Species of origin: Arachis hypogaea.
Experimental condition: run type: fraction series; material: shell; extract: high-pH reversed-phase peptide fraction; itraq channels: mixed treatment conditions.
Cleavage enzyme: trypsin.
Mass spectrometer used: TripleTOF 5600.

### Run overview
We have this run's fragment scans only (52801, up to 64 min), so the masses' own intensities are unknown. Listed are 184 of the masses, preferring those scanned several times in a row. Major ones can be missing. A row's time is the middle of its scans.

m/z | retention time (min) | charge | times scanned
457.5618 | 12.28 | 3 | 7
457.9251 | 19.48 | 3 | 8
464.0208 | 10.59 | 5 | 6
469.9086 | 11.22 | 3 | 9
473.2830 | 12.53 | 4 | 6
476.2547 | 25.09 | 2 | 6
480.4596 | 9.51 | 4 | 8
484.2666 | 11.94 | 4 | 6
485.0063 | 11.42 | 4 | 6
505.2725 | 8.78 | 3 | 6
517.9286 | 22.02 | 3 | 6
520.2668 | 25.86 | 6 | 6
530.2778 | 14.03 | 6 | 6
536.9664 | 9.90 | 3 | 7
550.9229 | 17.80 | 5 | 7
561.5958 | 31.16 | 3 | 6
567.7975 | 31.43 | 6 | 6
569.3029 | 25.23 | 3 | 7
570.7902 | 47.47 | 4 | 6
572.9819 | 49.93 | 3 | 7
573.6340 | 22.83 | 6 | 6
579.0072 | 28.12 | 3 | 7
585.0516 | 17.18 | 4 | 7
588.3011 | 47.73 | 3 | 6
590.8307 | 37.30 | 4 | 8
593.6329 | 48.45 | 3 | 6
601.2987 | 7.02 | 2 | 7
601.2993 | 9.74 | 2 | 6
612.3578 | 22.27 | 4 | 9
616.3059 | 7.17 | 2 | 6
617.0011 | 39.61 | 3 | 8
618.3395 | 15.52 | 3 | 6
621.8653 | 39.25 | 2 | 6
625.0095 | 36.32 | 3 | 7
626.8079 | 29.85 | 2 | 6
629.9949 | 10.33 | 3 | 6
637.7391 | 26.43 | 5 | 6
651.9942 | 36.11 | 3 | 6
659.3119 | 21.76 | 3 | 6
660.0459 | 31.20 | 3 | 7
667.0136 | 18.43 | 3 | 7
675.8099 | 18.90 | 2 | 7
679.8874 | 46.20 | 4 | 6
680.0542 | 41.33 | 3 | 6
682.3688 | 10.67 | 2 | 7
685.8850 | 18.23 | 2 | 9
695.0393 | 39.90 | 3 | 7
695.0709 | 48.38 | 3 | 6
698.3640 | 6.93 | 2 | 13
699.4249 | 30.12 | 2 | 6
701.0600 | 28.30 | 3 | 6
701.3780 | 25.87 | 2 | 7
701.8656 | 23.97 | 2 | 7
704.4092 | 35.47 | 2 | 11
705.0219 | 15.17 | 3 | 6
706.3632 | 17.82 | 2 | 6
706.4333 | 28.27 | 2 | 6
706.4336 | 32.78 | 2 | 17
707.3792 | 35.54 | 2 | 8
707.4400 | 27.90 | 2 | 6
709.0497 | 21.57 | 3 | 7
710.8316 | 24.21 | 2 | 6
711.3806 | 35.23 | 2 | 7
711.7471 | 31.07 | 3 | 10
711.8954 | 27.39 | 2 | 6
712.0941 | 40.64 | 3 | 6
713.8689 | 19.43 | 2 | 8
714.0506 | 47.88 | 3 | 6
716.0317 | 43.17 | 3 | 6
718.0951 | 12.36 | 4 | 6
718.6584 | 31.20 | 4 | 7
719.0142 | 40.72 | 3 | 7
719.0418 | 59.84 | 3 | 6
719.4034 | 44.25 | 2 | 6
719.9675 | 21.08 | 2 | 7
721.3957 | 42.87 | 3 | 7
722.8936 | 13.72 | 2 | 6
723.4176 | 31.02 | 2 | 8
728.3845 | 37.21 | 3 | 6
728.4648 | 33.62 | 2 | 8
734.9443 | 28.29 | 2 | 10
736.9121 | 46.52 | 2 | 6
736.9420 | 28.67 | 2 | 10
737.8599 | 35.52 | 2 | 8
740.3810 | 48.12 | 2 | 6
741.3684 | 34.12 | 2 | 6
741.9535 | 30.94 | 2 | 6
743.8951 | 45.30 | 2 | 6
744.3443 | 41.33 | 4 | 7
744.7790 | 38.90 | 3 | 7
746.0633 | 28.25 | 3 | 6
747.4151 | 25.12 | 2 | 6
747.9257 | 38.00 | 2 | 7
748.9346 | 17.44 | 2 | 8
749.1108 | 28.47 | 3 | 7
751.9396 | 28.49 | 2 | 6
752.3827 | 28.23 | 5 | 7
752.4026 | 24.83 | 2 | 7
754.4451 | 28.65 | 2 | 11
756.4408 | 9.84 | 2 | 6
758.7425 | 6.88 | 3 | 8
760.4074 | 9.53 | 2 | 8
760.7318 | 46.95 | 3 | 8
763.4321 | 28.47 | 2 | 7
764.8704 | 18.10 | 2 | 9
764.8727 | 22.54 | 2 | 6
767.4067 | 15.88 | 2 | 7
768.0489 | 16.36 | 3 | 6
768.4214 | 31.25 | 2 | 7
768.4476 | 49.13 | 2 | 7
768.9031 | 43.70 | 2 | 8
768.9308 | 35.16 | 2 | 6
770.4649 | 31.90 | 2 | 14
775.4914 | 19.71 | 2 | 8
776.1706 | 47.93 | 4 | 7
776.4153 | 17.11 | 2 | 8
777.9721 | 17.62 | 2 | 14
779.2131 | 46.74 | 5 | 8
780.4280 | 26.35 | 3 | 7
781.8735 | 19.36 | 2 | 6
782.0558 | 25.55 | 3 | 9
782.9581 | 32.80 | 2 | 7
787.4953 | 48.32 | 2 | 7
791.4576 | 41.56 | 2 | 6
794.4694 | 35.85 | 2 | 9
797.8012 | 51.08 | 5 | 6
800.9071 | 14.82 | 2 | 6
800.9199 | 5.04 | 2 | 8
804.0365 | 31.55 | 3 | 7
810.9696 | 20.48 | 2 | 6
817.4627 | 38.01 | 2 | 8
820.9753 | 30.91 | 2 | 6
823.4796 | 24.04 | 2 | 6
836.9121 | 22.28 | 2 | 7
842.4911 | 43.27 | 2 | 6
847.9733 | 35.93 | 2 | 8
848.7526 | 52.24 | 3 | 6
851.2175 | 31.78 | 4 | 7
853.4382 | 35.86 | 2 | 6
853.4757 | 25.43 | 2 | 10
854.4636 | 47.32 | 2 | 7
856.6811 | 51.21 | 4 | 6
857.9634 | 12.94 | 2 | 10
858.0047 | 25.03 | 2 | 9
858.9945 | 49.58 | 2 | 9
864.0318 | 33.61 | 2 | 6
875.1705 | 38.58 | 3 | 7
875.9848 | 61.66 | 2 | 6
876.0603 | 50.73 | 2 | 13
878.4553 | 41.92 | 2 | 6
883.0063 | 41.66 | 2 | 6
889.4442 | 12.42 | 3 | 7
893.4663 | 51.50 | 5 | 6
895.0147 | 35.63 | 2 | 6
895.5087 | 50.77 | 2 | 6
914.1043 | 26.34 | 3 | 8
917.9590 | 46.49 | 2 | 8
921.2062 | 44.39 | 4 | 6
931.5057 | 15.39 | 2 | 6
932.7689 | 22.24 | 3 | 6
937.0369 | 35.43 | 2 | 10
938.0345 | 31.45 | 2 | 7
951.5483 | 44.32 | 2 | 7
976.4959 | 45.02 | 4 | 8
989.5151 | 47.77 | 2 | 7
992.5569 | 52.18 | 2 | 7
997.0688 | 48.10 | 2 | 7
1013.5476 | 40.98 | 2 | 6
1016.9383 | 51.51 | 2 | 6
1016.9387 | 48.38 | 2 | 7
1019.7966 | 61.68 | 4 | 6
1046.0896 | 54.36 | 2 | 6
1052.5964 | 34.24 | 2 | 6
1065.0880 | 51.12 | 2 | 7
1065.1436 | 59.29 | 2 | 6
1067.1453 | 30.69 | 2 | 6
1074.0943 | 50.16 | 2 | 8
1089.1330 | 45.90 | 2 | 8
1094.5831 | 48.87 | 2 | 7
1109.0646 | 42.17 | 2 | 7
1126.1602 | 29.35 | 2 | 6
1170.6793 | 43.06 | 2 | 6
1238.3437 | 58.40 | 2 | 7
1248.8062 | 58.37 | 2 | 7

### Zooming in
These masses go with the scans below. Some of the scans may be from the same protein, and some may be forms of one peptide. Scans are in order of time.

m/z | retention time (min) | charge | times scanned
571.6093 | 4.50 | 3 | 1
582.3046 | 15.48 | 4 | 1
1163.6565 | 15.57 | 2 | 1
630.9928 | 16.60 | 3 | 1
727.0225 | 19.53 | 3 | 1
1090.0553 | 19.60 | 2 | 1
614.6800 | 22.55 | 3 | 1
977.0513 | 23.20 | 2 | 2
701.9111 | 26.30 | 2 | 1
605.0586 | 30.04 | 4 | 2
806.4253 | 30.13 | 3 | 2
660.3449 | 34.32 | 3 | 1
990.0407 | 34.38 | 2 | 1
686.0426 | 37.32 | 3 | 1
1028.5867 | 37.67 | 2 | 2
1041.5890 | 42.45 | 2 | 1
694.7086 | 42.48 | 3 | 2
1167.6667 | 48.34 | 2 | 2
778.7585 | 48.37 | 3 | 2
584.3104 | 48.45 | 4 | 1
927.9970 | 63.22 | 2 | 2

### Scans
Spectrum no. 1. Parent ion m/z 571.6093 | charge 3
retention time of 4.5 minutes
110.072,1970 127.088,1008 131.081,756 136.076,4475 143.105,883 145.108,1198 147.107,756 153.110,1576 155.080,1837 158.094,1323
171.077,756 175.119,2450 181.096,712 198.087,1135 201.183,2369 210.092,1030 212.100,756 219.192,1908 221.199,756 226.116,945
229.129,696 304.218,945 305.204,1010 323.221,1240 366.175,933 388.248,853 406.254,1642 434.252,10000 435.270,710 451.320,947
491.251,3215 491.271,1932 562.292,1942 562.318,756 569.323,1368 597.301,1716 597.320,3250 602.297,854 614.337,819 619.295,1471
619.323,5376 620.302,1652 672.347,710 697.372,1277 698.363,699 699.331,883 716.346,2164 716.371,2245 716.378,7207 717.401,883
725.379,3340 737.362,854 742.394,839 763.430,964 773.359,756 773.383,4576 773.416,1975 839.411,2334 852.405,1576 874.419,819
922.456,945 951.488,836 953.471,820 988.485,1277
Fragment matches: 136.076 (immonium Y), 155.080 (GP internal), 158.094 (y1-NH3), 175.119 (y1), 226.116 (PGA internal), 229.129 (y2-NH3), 406.254 (a1), 434.252 (b1), 491.251 (y5), 562.292 (y6), 569.323 (a2), 597.320 (b2), 602.297 (y7-NH3), 619.323 (y7), 697.372 (a3), 698.363 (y8-H2O), 699.331 (y8-NH3), 716.371 (y8), 725.379 (b3), 773.383 (y9), 839.411 (b4), 922.456 (b5-H2O), 988.485 (y11)
Peptide: [+304.2054]-EYQNTGPGAGTSAR, 99%

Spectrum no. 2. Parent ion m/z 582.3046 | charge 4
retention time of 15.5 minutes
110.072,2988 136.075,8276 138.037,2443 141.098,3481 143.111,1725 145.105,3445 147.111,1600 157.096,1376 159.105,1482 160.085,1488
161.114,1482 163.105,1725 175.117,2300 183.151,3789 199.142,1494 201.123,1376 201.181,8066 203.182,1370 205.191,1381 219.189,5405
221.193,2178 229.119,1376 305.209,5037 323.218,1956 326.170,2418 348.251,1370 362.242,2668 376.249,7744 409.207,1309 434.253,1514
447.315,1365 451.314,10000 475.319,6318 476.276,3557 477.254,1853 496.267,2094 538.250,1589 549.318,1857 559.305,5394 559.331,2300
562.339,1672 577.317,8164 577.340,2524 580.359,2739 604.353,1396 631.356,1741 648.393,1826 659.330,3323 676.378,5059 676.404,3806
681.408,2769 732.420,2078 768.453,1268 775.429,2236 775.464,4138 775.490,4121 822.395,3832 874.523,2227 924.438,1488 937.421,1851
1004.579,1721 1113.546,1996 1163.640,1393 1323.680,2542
Fragment matches: 305.209 (tag ion), 326.170 (VEP internal), 451.314 (y1), 476.276 (b2), 559.305 (b3-H2O), 562.339 (y2-H2O), 577.317 (b3), 580.359 (y2), 648.393 (a4), 676.404 (b4), 681.408 (y3), 768.453 (y4), 775.464 (b5), 874.523 (b6), 1113.546 (y7), 1323.680 (y9)
Peptide: [+304.2054]-GNTVVVEPIDTESTEK[+304.2054], 99%

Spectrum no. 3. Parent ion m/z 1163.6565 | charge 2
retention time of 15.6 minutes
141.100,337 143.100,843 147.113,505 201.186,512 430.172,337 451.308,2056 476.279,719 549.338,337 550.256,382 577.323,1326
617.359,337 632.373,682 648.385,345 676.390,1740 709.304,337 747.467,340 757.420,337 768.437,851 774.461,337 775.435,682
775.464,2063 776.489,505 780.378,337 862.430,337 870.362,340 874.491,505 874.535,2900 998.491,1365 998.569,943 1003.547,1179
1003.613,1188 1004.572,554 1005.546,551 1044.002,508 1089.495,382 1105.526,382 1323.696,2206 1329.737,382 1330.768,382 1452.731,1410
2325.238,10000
Same neutral mass as scan 2, in a different charge state and at about the same time. Shared peaks include scan 2's b2, b3, b4, b5, b6, y4 and y9.
Fragment matches: 476.279 (b2), 549.338 (a3), 577.323 (b3), 676.390 (b4), 747.467 (a5), 768.437 (y4), 775.464 (b5), 874.535 (b6), 1323.696 (y9), 1452.731 (y10)
Peptide: [+304.2054]-GNTVVVEPIDTESTEK[+304.2054], 90%

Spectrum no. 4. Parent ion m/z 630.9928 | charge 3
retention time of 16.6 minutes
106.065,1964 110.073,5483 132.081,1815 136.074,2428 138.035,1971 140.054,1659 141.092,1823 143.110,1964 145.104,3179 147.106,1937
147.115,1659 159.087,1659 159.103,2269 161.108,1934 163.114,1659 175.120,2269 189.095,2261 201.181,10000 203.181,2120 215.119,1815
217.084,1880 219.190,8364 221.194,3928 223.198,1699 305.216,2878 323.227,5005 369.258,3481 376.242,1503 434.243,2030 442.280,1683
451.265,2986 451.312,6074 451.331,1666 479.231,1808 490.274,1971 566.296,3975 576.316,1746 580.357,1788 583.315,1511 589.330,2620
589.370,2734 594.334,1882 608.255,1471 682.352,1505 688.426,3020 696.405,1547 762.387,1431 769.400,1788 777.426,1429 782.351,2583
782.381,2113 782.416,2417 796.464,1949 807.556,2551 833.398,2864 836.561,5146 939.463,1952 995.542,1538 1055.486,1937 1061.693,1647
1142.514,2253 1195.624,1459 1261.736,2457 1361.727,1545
Fragment matches: 175.120 (y1), 305.216 (tag ion), 442.280 (y4), 589.370 (b3), 688.426 (b4), 833.398 (y7)
Peptide: [+304.2054]-GQVVVGDVDEM[+15.9949]VPAR, 70%; [+304.2054]-IAAQDGGDVDENARR, 20%
More than one sequence is compatible with the scan.

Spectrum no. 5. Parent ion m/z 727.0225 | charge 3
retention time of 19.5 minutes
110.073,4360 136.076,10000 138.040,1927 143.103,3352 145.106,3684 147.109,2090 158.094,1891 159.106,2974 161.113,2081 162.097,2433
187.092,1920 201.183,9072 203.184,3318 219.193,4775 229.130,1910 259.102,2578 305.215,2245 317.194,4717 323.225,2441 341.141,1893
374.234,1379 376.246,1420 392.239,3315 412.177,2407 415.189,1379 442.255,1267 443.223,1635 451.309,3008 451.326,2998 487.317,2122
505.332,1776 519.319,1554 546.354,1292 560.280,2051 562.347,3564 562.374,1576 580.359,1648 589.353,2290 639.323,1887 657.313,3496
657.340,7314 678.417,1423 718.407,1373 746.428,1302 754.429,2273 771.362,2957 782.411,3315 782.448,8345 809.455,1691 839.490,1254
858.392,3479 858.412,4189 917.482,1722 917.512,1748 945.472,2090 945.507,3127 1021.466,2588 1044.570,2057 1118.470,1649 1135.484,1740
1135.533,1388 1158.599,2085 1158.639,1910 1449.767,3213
Fragment matches: 136.076 (immonium Y), 158.094 (y1-NH3), 229.130 (y2-NH3), 305.215 (tag ion), 317.194 (y3), 392.239 (b1), 415.189 (y4-NH3), 487.317 (b2-H2O), 505.332 (b2), 560.280 (y5), 562.347 (b3), 639.323 (y6-H2O), 657.340 (y6), 771.362 (y7), 782.448 (b5), 858.412 (y8), 917.512 (a6), 945.507 (b6), 1021.466 (y9), 1044.570 (b7), 1118.470 (y10-NH3), 1135.533 (y10), 1158.599 (b8)
Peptide: [+304.2054]-SLGYGYVNYSNPQDAAR, 99%

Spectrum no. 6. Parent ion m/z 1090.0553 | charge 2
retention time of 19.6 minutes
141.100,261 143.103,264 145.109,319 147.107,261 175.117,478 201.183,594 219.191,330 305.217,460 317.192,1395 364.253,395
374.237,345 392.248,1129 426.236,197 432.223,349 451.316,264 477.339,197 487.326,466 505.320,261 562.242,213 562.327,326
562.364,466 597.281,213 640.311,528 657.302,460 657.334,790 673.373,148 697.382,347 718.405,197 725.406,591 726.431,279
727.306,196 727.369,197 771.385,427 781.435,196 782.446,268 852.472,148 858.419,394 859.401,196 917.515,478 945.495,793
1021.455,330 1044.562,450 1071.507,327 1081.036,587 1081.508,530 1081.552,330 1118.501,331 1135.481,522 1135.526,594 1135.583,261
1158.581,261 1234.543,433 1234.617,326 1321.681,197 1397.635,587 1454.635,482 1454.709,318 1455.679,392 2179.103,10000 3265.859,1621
Same neutral mass as scan 5, at another charge and at about the same time. Shared peaks include that scan's b5, b6, b7, y3, y6, y8, y9 and y10.
Fragment matches: 175.117 (y1), 317.192 (y3), 364.253 (a1), 392.248 (b1), 432.223 (y4), 477.339 (a2), 487.326 (b2-H2O), 505.320 (b2), 640.311 (y6-NH3), 657.334 (y6), 725.406 (b4), 771.385 (y7), 782.446 (b5), 858.419 (y8), 945.495 (b6), 1021.455 (y9), 1044.562 (b7), 1081.036 (p-H2O²⁺), 1081.508 (p-NH3²⁺), 1118.501 (y10-NH3), 1135.526 (y10), 1321.681 (b9), 1397.635 (y12)
Peptide: [+304.2054]-SLGYGYVNYSNPQDAAR, 99%

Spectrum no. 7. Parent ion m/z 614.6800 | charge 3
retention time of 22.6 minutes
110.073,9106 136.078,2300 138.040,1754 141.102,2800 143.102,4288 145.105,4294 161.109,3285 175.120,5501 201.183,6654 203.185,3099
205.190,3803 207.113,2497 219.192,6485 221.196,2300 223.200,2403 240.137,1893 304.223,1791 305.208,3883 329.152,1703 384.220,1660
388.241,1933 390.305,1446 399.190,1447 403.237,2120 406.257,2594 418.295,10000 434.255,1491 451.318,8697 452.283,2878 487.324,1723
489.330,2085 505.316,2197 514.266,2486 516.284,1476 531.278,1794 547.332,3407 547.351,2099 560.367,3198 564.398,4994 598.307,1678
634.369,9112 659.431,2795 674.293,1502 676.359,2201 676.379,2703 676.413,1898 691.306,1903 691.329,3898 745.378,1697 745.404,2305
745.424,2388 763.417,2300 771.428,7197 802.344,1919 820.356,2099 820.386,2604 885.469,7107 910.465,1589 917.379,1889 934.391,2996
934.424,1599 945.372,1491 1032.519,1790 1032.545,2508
Fragment matches: 110.073 (immonium H), 406.257 (b1), 451.318 (y1), 487.324 (b2-H2O), 564.398 (y2), 634.369 (b3), 771.428 (b4), 885.469 (b5), 1032.545 (b6)
Peptide: [+304.2054]-TVEHNFFVIK[+304.2054], 99%

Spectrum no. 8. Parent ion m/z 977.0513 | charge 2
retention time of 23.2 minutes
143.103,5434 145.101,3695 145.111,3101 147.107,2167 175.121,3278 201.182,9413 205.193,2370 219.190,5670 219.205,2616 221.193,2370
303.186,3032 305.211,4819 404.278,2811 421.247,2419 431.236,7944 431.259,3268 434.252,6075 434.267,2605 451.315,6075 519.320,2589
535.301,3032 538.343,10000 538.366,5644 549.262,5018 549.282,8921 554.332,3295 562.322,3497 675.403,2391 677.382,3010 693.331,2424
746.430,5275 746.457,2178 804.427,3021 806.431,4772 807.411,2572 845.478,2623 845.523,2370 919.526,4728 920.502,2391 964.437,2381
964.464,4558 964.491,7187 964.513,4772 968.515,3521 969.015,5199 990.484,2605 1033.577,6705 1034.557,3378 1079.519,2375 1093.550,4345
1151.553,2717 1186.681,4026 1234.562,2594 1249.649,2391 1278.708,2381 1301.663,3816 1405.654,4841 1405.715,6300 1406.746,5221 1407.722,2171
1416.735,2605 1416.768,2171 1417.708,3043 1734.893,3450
Fragment matches: none
Peptide: unassigned

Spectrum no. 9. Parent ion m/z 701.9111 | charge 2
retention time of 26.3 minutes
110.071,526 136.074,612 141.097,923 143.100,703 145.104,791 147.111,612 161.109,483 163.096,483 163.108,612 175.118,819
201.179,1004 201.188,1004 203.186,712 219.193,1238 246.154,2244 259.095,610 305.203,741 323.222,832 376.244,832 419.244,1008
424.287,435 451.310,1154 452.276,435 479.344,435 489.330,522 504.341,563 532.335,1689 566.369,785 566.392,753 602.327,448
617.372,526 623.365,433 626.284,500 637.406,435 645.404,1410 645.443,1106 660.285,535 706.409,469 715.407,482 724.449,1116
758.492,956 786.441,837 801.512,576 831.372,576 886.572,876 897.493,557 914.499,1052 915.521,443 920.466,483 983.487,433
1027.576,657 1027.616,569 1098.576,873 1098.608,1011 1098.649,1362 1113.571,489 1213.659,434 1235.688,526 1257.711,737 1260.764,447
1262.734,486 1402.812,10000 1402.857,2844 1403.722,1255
Fragment matches: 175.118 (y1), 246.154 (y2), 376.244 (b1), 489.330 (b2), 602.327 (y6), 715.407 (y7), 786.441 (y8), 801.512 (b5), 914.499 (y9), 1027.576 (y10)
Peptide: [+304.2054]-ALQALGAVEAR, 99%

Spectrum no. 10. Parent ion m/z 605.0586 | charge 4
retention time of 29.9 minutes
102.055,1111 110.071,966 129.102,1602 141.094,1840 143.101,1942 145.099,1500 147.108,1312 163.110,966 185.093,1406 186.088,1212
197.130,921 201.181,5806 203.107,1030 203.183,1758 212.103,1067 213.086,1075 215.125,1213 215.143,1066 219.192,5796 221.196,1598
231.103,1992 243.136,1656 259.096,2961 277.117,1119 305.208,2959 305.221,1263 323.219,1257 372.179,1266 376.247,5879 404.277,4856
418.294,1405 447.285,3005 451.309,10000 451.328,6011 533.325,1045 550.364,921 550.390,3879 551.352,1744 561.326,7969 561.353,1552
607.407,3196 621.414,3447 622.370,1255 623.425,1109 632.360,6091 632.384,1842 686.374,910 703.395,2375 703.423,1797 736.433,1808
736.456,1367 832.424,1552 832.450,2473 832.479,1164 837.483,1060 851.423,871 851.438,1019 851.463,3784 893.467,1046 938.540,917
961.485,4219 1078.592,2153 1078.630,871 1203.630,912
Fragment matches: 102.055 (immonium E), 376.247 (b1), 447.285 (b2), 533.325 (a3), 550.390 (y2), 561.326 (b3), 607.407 (y3), 632.360 (b4), 686.374 (b5-NH3), 703.395 (b5), 736.456 (y4), 832.450 (b6), 837.483 (y5), 893.467 (y13²⁺), 938.540 (y6), 961.485 (b7), 1203.630 (b9)
Peptide: [+304.2054]-AANAAEELEFETTEGVK[+304.2054], 99%

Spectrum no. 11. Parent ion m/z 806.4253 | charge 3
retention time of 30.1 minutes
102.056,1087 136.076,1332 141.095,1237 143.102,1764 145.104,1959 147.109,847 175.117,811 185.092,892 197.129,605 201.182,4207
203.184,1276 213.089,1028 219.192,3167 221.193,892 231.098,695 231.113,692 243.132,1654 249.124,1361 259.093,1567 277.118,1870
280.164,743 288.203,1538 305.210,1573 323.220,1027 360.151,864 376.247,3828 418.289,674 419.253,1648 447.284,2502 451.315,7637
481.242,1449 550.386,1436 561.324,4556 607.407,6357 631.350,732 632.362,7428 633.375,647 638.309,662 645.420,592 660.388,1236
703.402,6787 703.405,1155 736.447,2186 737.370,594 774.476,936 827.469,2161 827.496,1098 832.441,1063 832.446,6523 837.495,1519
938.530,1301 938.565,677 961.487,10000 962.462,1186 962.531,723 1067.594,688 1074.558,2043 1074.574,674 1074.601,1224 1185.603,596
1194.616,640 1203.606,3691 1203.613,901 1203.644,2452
Same neutral mass as scan 10, in a different charge state and at about the same time. The peaks in common include scan 10's b6, b7, b9, y2, y3, y4, y5 and y6.
Fragment matches: 102.056 (immonium E), 213.089 (ET-H2O internal), 231.098 (ET internal), 243.132 (EL internal), 249.124 (EF-CO internal), 259.093 (EE internal), 277.118 (EF internal), 305.210 (tag ion), 376.247 (b1), 419.253 (y5²⁺), 447.284 (b2), 451.315 (y1), 550.386 (y2), 561.324 (b3), 607.407 (y3), 632.362 (b4), 703.405 (b5), 736.447 (y4), 832.446 (b6), 837.495 (y5), 938.530 (y6), 961.487 (b7), 1067.594 (y7), 1074.574 (b8), 1185.603 (b9-H2O), 1203.613 (b9)
Peptide: [+304.2054]-AANAAEELEFETTEGVK[+304.2054], 99%

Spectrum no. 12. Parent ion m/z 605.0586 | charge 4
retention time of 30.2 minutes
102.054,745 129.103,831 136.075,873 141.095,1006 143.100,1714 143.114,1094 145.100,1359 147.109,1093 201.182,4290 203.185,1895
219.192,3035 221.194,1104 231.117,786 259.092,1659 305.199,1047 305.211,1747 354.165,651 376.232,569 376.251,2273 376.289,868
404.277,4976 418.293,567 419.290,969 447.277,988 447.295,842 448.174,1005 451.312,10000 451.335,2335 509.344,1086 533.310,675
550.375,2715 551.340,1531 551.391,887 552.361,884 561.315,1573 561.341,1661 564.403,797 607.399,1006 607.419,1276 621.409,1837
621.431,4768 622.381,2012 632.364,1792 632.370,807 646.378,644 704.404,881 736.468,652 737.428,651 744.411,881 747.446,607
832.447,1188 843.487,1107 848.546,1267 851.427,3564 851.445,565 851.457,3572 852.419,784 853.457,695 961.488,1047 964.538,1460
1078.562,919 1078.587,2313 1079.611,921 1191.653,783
Same precursor as scan 10 and at about the same time. The peaks in common include that scan's b1, b2, b4, b6, b7 and y3.
Fragment matches: 102.054 (immonium E), 305.211 (tag ion), 376.251 (b1), 419.290 (a2), 447.295 (b2), 451.312 (y1), 607.399 (y3), 632.364 (b4), 832.447 (b6), 961.488 (b7)
Peptide: [+304.2054]-AANAAEELEFETTEGVK[+304.2054], 90%

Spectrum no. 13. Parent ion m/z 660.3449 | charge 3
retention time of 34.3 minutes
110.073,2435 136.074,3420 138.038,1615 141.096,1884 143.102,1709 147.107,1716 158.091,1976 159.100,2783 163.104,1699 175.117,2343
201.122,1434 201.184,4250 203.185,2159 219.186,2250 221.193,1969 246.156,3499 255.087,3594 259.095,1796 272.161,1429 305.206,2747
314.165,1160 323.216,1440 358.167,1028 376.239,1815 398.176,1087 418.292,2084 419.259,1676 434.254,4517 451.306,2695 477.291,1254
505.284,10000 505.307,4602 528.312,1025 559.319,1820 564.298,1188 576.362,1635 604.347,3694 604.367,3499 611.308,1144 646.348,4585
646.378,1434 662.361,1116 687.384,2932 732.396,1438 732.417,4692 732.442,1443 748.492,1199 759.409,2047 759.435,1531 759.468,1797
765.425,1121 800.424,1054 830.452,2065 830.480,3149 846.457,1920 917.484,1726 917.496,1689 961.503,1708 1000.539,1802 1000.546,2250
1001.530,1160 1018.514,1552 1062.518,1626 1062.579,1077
Fragment matches: 158.091 (y1-NH3), 175.117 (y1), 246.156 (y2), 272.161 (ALS internal), 358.167 (y3-NH3), 434.254 (b1), 477.291 (a2), 505.284 (b2), 559.319 (y5), 576.362 (a3), 604.367 (b3), 646.348 (y6), 732.417 (b4), 759.435 (y7), 830.480 (y8), 846.457 (b5), 917.496 (b6), 961.503 (y9), 1000.539 (b7-H2O), 1001.530 (b7-NH3)
Peptide: [+304.2054]-EAVQNATMALSLAEAR, 99%

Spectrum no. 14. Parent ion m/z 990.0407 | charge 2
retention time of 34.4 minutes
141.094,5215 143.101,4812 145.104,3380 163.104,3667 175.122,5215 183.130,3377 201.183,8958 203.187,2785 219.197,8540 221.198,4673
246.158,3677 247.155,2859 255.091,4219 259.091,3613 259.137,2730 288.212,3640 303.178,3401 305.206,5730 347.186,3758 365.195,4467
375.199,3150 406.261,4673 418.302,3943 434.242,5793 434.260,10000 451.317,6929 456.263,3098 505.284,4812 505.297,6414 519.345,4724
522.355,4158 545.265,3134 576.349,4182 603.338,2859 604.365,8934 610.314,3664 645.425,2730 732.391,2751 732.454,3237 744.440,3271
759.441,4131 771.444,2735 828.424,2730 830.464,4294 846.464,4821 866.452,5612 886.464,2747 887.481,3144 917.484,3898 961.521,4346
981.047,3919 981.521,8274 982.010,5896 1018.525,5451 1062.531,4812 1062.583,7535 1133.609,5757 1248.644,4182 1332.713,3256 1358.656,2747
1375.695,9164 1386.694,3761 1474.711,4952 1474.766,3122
The same neutral mass as scan 13, at another charge and at about the same time. Shared peaks include that scan's b3, b5, b6, y1, y2, y7, y8 and y9.
Fragment matches: 175.122 (y1), 246.158 (y2), 375.199 (y3), 406.261 (a1), 434.260 (b1), 505.297 (b2), 604.365 (b3), 759.441 (y7), 830.464 (y8), 846.464 (b5), 917.484 (b6), 961.521 (y9), 981.047 (p-H2O²⁺), 981.521 (p-NH3²⁺), 1062.583 (y10), 1133.609 (y11), 1358.656 (y13-NH3), 1375.695 (y13), 1474.766 (y14)
Peptide: [+304.2054]-EAVQNATMALSLAEAR, 99%

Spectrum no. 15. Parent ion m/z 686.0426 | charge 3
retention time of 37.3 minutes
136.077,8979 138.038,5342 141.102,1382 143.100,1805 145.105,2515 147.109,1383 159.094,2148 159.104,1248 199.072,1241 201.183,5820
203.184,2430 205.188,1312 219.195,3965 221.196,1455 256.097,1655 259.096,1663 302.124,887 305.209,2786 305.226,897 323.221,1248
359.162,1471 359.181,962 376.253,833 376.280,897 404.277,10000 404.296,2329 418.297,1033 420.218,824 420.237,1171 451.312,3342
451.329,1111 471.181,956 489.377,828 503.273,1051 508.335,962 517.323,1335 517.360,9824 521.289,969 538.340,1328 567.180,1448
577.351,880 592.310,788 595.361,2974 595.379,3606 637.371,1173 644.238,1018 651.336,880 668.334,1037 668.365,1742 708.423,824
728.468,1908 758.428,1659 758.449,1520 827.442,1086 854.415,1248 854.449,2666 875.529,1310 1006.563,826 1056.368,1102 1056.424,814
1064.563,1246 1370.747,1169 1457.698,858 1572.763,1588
Fragment matches: 159.094 (immonium W), 420.237 (b1), 451.312 (y1), 503.273 (b2-H2O), 521.289 (b2), 637.371 (y3), 668.365 (b3), 708.423 (y4), 854.449 (b4), 1064.563 (b6), 1370.747 (y10-H2O)
Peptide: [+304.2054]-DTFWPIVNAAADK[+304.2054], 90%

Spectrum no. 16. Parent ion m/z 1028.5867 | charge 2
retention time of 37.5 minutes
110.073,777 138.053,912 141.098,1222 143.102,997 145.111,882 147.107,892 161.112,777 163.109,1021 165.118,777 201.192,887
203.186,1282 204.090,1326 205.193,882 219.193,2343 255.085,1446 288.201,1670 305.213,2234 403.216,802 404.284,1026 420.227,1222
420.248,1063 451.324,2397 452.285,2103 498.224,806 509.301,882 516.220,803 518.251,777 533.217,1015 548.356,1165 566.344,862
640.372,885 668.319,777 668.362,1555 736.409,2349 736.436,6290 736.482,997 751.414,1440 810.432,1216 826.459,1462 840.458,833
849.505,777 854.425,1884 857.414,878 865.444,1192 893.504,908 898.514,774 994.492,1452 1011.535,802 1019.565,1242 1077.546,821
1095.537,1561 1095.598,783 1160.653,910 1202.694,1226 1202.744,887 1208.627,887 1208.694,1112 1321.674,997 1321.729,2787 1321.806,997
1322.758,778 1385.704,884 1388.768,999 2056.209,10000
Same neutral mass as scan 15, in a different charge state and at about the same time. Recurring here: that scan's b1, b3 and y1.
Fragment matches: 305.213 (tag ion), 420.248 (b1), 451.324 (y1), 566.344 (y2), 640.372 (a3), 668.362 (b3), 810.432 (y12-NH3²⁺), 854.425 (b4), 893.504 (y6), 1019.565 (p-H2O²⁺), 1202.694 (y9), 1388.768 (y10)
Peptide: [+304.2054]-DTFWPIVNAAADK[+304.2054], 99%

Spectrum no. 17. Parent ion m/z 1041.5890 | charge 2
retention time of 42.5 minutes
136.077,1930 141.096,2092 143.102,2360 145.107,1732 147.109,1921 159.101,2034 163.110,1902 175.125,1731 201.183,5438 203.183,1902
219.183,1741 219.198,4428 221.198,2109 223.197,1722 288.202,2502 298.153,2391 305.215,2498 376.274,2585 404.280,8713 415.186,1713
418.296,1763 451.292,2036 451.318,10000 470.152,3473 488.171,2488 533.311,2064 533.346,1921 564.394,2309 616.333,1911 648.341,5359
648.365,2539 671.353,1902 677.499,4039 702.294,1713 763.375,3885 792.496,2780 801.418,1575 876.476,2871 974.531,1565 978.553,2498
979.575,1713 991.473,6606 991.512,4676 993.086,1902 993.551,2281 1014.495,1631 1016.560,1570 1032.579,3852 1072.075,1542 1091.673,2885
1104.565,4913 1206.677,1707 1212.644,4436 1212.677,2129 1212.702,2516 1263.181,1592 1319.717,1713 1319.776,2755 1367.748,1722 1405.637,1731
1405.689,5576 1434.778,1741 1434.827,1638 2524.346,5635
Fragment matches: 404.280 (b1), 451.318 (y1), 564.394 (y2), 648.341 (b3), 677.499 (y3), 763.375 (b4), 876.476 (b5), 991.473 (b6), 1032.579 (p-H2O²⁺), 1091.673 (y7), 1104.565 (b7), 1206.677 (y8), 1319.776 (y9), 1405.689 (b10), 1434.778 (y10)
Peptide: [+304.2054]-VEDDLDIGEDLLK[+304.2054], 99%

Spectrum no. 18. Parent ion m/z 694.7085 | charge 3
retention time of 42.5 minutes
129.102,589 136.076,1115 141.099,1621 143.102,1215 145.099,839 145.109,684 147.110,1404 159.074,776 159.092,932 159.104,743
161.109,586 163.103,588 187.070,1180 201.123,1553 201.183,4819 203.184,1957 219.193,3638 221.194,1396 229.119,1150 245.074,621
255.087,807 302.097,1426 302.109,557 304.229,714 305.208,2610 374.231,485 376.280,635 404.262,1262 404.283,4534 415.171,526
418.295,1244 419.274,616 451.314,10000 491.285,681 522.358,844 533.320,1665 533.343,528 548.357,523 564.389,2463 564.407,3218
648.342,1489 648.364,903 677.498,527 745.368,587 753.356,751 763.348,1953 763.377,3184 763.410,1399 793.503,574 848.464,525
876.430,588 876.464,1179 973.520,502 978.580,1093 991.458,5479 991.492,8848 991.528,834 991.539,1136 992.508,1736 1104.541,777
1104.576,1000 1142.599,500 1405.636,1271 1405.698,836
Same neutral mass as scan 17, at another charge and at about the same time. Recurring here: that scan's b3, b4, b5, b6, b7, y1, y2 and y3.
Fragment matches: 302.097 (GED internal), 376.280 (a1), 404.283 (b1), 451.314 (y1), 533.320 (b2), 564.407 (y2), 648.342 (b3), 677.498 (y3), 745.368 (b4-H2O), 763.377 (b4), 848.464 (a5), 876.464 (b5), 978.580 (y6), 991.492 (b6), 1104.576 (b7), 1405.636 (b10)
Peptide: [+304.2054]-VEDDLDIGEDLLK[+304.2054], 99%

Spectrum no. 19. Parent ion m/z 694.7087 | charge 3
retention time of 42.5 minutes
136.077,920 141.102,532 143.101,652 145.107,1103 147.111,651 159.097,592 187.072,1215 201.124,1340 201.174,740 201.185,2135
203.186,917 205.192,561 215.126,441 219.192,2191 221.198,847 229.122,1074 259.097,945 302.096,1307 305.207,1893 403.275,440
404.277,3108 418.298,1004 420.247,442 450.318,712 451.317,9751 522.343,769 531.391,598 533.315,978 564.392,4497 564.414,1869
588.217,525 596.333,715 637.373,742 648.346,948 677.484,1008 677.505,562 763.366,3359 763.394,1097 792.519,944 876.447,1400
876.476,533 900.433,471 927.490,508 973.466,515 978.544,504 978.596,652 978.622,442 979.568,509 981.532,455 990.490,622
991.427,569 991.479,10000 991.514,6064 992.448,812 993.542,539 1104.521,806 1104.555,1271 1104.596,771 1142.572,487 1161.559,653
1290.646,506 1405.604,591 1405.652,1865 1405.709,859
Same precursor as scan 18 and at about the same time. The peaks in common include that scan's b4, b5, b6, b7, b10, y1, y3 and y6.
Fragment matches: 302.096 (GED internal), 404.277 (b1), 451.317 (y1), 533.315 (b2), 564.392 (y2), 648.346 (b3), 677.484 (y3), 763.366 (b4), 792.519 (y4), 876.476 (b5), 973.466 (b6-H2O), 978.596 (y6), 991.479 (b6), 1104.555 (b7), 1290.646 (b9), 1405.652 (b10)
Peptide: [+304.2054]-VEDDLDIGEDLLK[+304.2054], 99%

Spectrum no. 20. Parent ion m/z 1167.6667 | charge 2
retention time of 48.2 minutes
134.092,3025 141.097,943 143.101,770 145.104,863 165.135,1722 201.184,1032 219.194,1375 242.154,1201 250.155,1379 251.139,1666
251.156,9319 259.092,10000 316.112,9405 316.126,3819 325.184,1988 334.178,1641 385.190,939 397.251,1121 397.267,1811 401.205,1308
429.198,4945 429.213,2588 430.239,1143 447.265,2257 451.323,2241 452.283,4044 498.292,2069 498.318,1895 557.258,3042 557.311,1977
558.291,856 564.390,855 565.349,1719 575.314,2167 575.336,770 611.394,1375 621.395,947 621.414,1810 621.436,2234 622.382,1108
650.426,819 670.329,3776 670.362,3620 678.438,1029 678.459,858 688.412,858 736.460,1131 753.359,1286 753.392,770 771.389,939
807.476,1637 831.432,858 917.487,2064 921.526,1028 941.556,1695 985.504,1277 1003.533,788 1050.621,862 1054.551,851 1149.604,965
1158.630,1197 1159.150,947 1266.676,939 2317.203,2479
Fragment matches: 451.323 (y1), 452.283 (b1), 621.414 (y3), 678.459 (b3), 736.460 (y4), 807.476 (b4), 921.526 (b5), 1050.621 (y7), 1158.630 (p-H2O²⁺), 1159.150 (p-NH3²⁺), 1266.676 (y9)
Peptide: [+304.2054]-FILENFSENSLDGLK[+304.2054], 90%

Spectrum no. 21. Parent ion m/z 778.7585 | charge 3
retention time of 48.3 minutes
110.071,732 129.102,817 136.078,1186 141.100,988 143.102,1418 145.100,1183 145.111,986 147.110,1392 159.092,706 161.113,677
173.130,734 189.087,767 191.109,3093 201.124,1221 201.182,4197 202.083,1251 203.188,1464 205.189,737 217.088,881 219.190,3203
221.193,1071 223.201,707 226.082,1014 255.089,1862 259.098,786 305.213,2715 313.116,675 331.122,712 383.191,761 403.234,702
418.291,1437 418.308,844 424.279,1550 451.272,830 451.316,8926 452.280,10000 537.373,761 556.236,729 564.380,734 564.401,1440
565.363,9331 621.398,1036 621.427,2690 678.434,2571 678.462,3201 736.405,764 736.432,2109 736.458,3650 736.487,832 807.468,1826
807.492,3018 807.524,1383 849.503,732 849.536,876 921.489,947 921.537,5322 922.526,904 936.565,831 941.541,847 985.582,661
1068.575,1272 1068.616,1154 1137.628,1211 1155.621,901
The same neutral mass as scan 20, in a different charge state and at about the same time. The peaks in common include that scan's b1, b3, b4, b5, y1, y3 and y4.
Fragment matches: 173.130 (SL-CO internal), 201.124 (SL internal), 202.083 (NS internal), 305.213 (tag ion), 424.279 (a1), 451.316 (y1), 452.280 (b1), 537.373 (a2), 564.401 (y2), 565.363 (b2), 621.427 (y3), 678.462 (b3), 736.458 (y4), 807.492 (b4), 849.536 (y5), 921.537 (b5), 936.565 (y6), 1068.616 (b6), 1137.628 (b7-H2O), 1155.621 (b7)
Peptide: [+304.2054]-FILENFSENSLDGLK[+304.2054], 99%

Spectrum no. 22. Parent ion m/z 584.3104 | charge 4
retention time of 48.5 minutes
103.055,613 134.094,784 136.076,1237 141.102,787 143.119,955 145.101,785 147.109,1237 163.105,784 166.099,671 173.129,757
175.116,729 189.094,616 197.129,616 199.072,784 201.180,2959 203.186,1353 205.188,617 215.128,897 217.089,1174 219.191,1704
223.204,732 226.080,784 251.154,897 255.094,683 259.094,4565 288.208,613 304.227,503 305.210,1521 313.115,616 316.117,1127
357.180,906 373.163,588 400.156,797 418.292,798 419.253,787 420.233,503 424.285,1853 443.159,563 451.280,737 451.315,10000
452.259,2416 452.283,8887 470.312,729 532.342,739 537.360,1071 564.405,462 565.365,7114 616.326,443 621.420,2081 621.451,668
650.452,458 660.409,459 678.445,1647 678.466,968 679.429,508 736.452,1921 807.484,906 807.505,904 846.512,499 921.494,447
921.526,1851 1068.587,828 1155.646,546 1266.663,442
Same neutral mass as scan 21, in a different charge state and at about the same time. The peaks in common include scan 21's b2, b4, b5, b7, y1, y2, y3 and y4.
Fragment matches: 305.210 (tag ion), 424.285 (a1), 451.315 (y1), 452.283 (b1), 537.360 (a2), 564.405 (y2), 565.365 (b2), 621.420 (y3), 650.452 (a3), 678.445 (b3), 736.452 (y4), 807.484 (b4), 921.526 (b5), 1068.587 (b6), 1155.646 (b7), 1266.663 (y9)
Peptide: [+304.2054]-FILENFSENSLDGLK[+304.2054], 99%

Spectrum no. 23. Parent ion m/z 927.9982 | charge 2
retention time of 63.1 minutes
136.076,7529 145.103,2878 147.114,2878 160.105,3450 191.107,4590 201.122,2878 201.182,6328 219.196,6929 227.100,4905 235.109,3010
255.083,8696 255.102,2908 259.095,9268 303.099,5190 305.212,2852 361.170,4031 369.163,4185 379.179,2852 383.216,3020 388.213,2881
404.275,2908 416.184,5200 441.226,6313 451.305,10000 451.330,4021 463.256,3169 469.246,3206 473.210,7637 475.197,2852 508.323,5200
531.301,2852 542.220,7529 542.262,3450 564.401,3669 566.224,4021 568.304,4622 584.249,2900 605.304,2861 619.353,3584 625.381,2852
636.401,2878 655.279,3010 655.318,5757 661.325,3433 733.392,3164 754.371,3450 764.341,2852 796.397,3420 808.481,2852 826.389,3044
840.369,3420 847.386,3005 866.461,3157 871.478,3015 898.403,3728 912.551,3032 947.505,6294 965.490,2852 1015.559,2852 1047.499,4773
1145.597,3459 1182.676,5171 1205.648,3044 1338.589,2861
Fragment matches: 303.099 (b2), 305.212 (tag ion), 416.184 (b3), 473.210 (b4), 542.220 (b5-H2O), 655.318 (b6-H2O), 754.371 (b7-H2O), 808.481 (y4), 1047.499 (b9), 1182.676 (y7)
Peptide: [+42.0106]-MELGSIVQFLEDK[+304.2054], 90%

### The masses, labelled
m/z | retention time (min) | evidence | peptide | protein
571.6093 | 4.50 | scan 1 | [+304.2054]-EYQNTGPGAGTSAR | Pectinesterase (A0A445EHF2)
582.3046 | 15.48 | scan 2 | [+304.2054]-GNTVVVEPIDTESTEK[+304.2054] | SAP domain-containing protein (A0A445B8P8)
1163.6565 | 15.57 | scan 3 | [+304.2054]-GNTVVVEPIDTESTEK[+304.2054] | SAP domain-containing protein (A0A445B8P8)
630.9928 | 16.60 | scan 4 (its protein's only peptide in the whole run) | [+304.2054]-GQVVVGDVDEM[+15.9949]VPAR (uncertain) | Xaa-Pro dipeptidase (A0A445A065), if the peptide is right (rests on one peptide)
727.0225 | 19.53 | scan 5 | [+304.2054]-SLGYGYVNYSNPQDAAR | Polyadenylate-binding protein (A0A445CXW8)
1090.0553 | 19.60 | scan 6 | [+304.2054]-SLGYGYVNYSNPQDAAR | Polyadenylate-binding protein (A0A445CXW8)
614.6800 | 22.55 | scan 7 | [+304.2054]-TVEHNFFVIK[+304.2054] | Pectinesterase (A0A445EHF2)
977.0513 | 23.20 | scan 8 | no label | -
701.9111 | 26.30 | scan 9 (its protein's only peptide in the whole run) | [+304.2054]-ALQALGAVEAR | PROP1-like PPR domain-containing protein (A0A444YWU7) (rests on one peptide)
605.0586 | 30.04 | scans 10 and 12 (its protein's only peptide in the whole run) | [+304.2054]-AANAAEELEFETTEGVK[+304.2054] | RNA helicase (A0A444ZH12) (rests on one peptide)
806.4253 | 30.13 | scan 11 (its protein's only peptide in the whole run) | [+304.2054]-AANAAEELEFETTEGVK[+304.2054] | RNA helicase (A0A444ZH12) (rests on one peptide)
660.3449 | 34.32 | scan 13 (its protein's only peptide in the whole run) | [+304.2054]-EAVQNATMALSLAEAR | RCK N-terminal domain-containing protein (A0A445DDG4) (rests on one peptide)
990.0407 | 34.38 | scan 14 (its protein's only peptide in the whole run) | [+304.2054]-EAVQNATMALSLAEAR | RCK N-terminal domain-containing protein (A0A445DDG4) (rests on one peptide)
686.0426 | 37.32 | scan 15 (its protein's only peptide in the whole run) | [+304.2054]-DTFWPIVNAAADK[+304.2054] | Thioredoxin domain-containing protein (A0A445DCK7) (rests on one peptide)
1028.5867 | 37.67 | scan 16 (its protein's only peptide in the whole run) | [+304.2054]-DTFWPIVNAAADK[+304.2054] | Thioredoxin domain-containing protein (A0A445DCK7) (rests on one peptide)
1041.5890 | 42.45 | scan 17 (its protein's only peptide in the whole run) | [+304.2054]-VEDDLDIGEDLLK[+304.2054] | S-acyltransferase (A0A444YX43) (rests on one peptide)
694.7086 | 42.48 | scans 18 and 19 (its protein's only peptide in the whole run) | [+304.2054]-VEDDLDIGEDLLK[+304.2054] | S-acyltransferase (A0A444YX43) (rests on one peptide)
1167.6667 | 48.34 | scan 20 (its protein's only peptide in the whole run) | [+304.2054]-FILENFSENSLDGLK[+304.2054] | Xylulose kinase (A0A445C8W8) (rests on one peptide)
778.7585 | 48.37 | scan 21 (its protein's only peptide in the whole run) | [+304.2054]-FILENFSENSLDGLK[+304.2054] | Xylulose kinase (A0A445C8W8) (rests on one peptide)
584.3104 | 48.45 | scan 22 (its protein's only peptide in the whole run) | [+304.2054]-FILENFSENSLDGLK[+304.2054] | Xylulose kinase (A0A445C8W8) (rests on one peptide)
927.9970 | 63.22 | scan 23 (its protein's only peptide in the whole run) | [+42.0106]-MELGSIVQFLEDK[+304.2054] | Fatty acyl-CoA reductase (A0A445A695) (rests on one peptide)

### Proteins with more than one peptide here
- Scans 1 and 7: 2 peptides of Pectinesterase (Ahy_A02g009573, A0A445EHF2). These scans cover residues 113-122 and 546-559 of its 600 residues.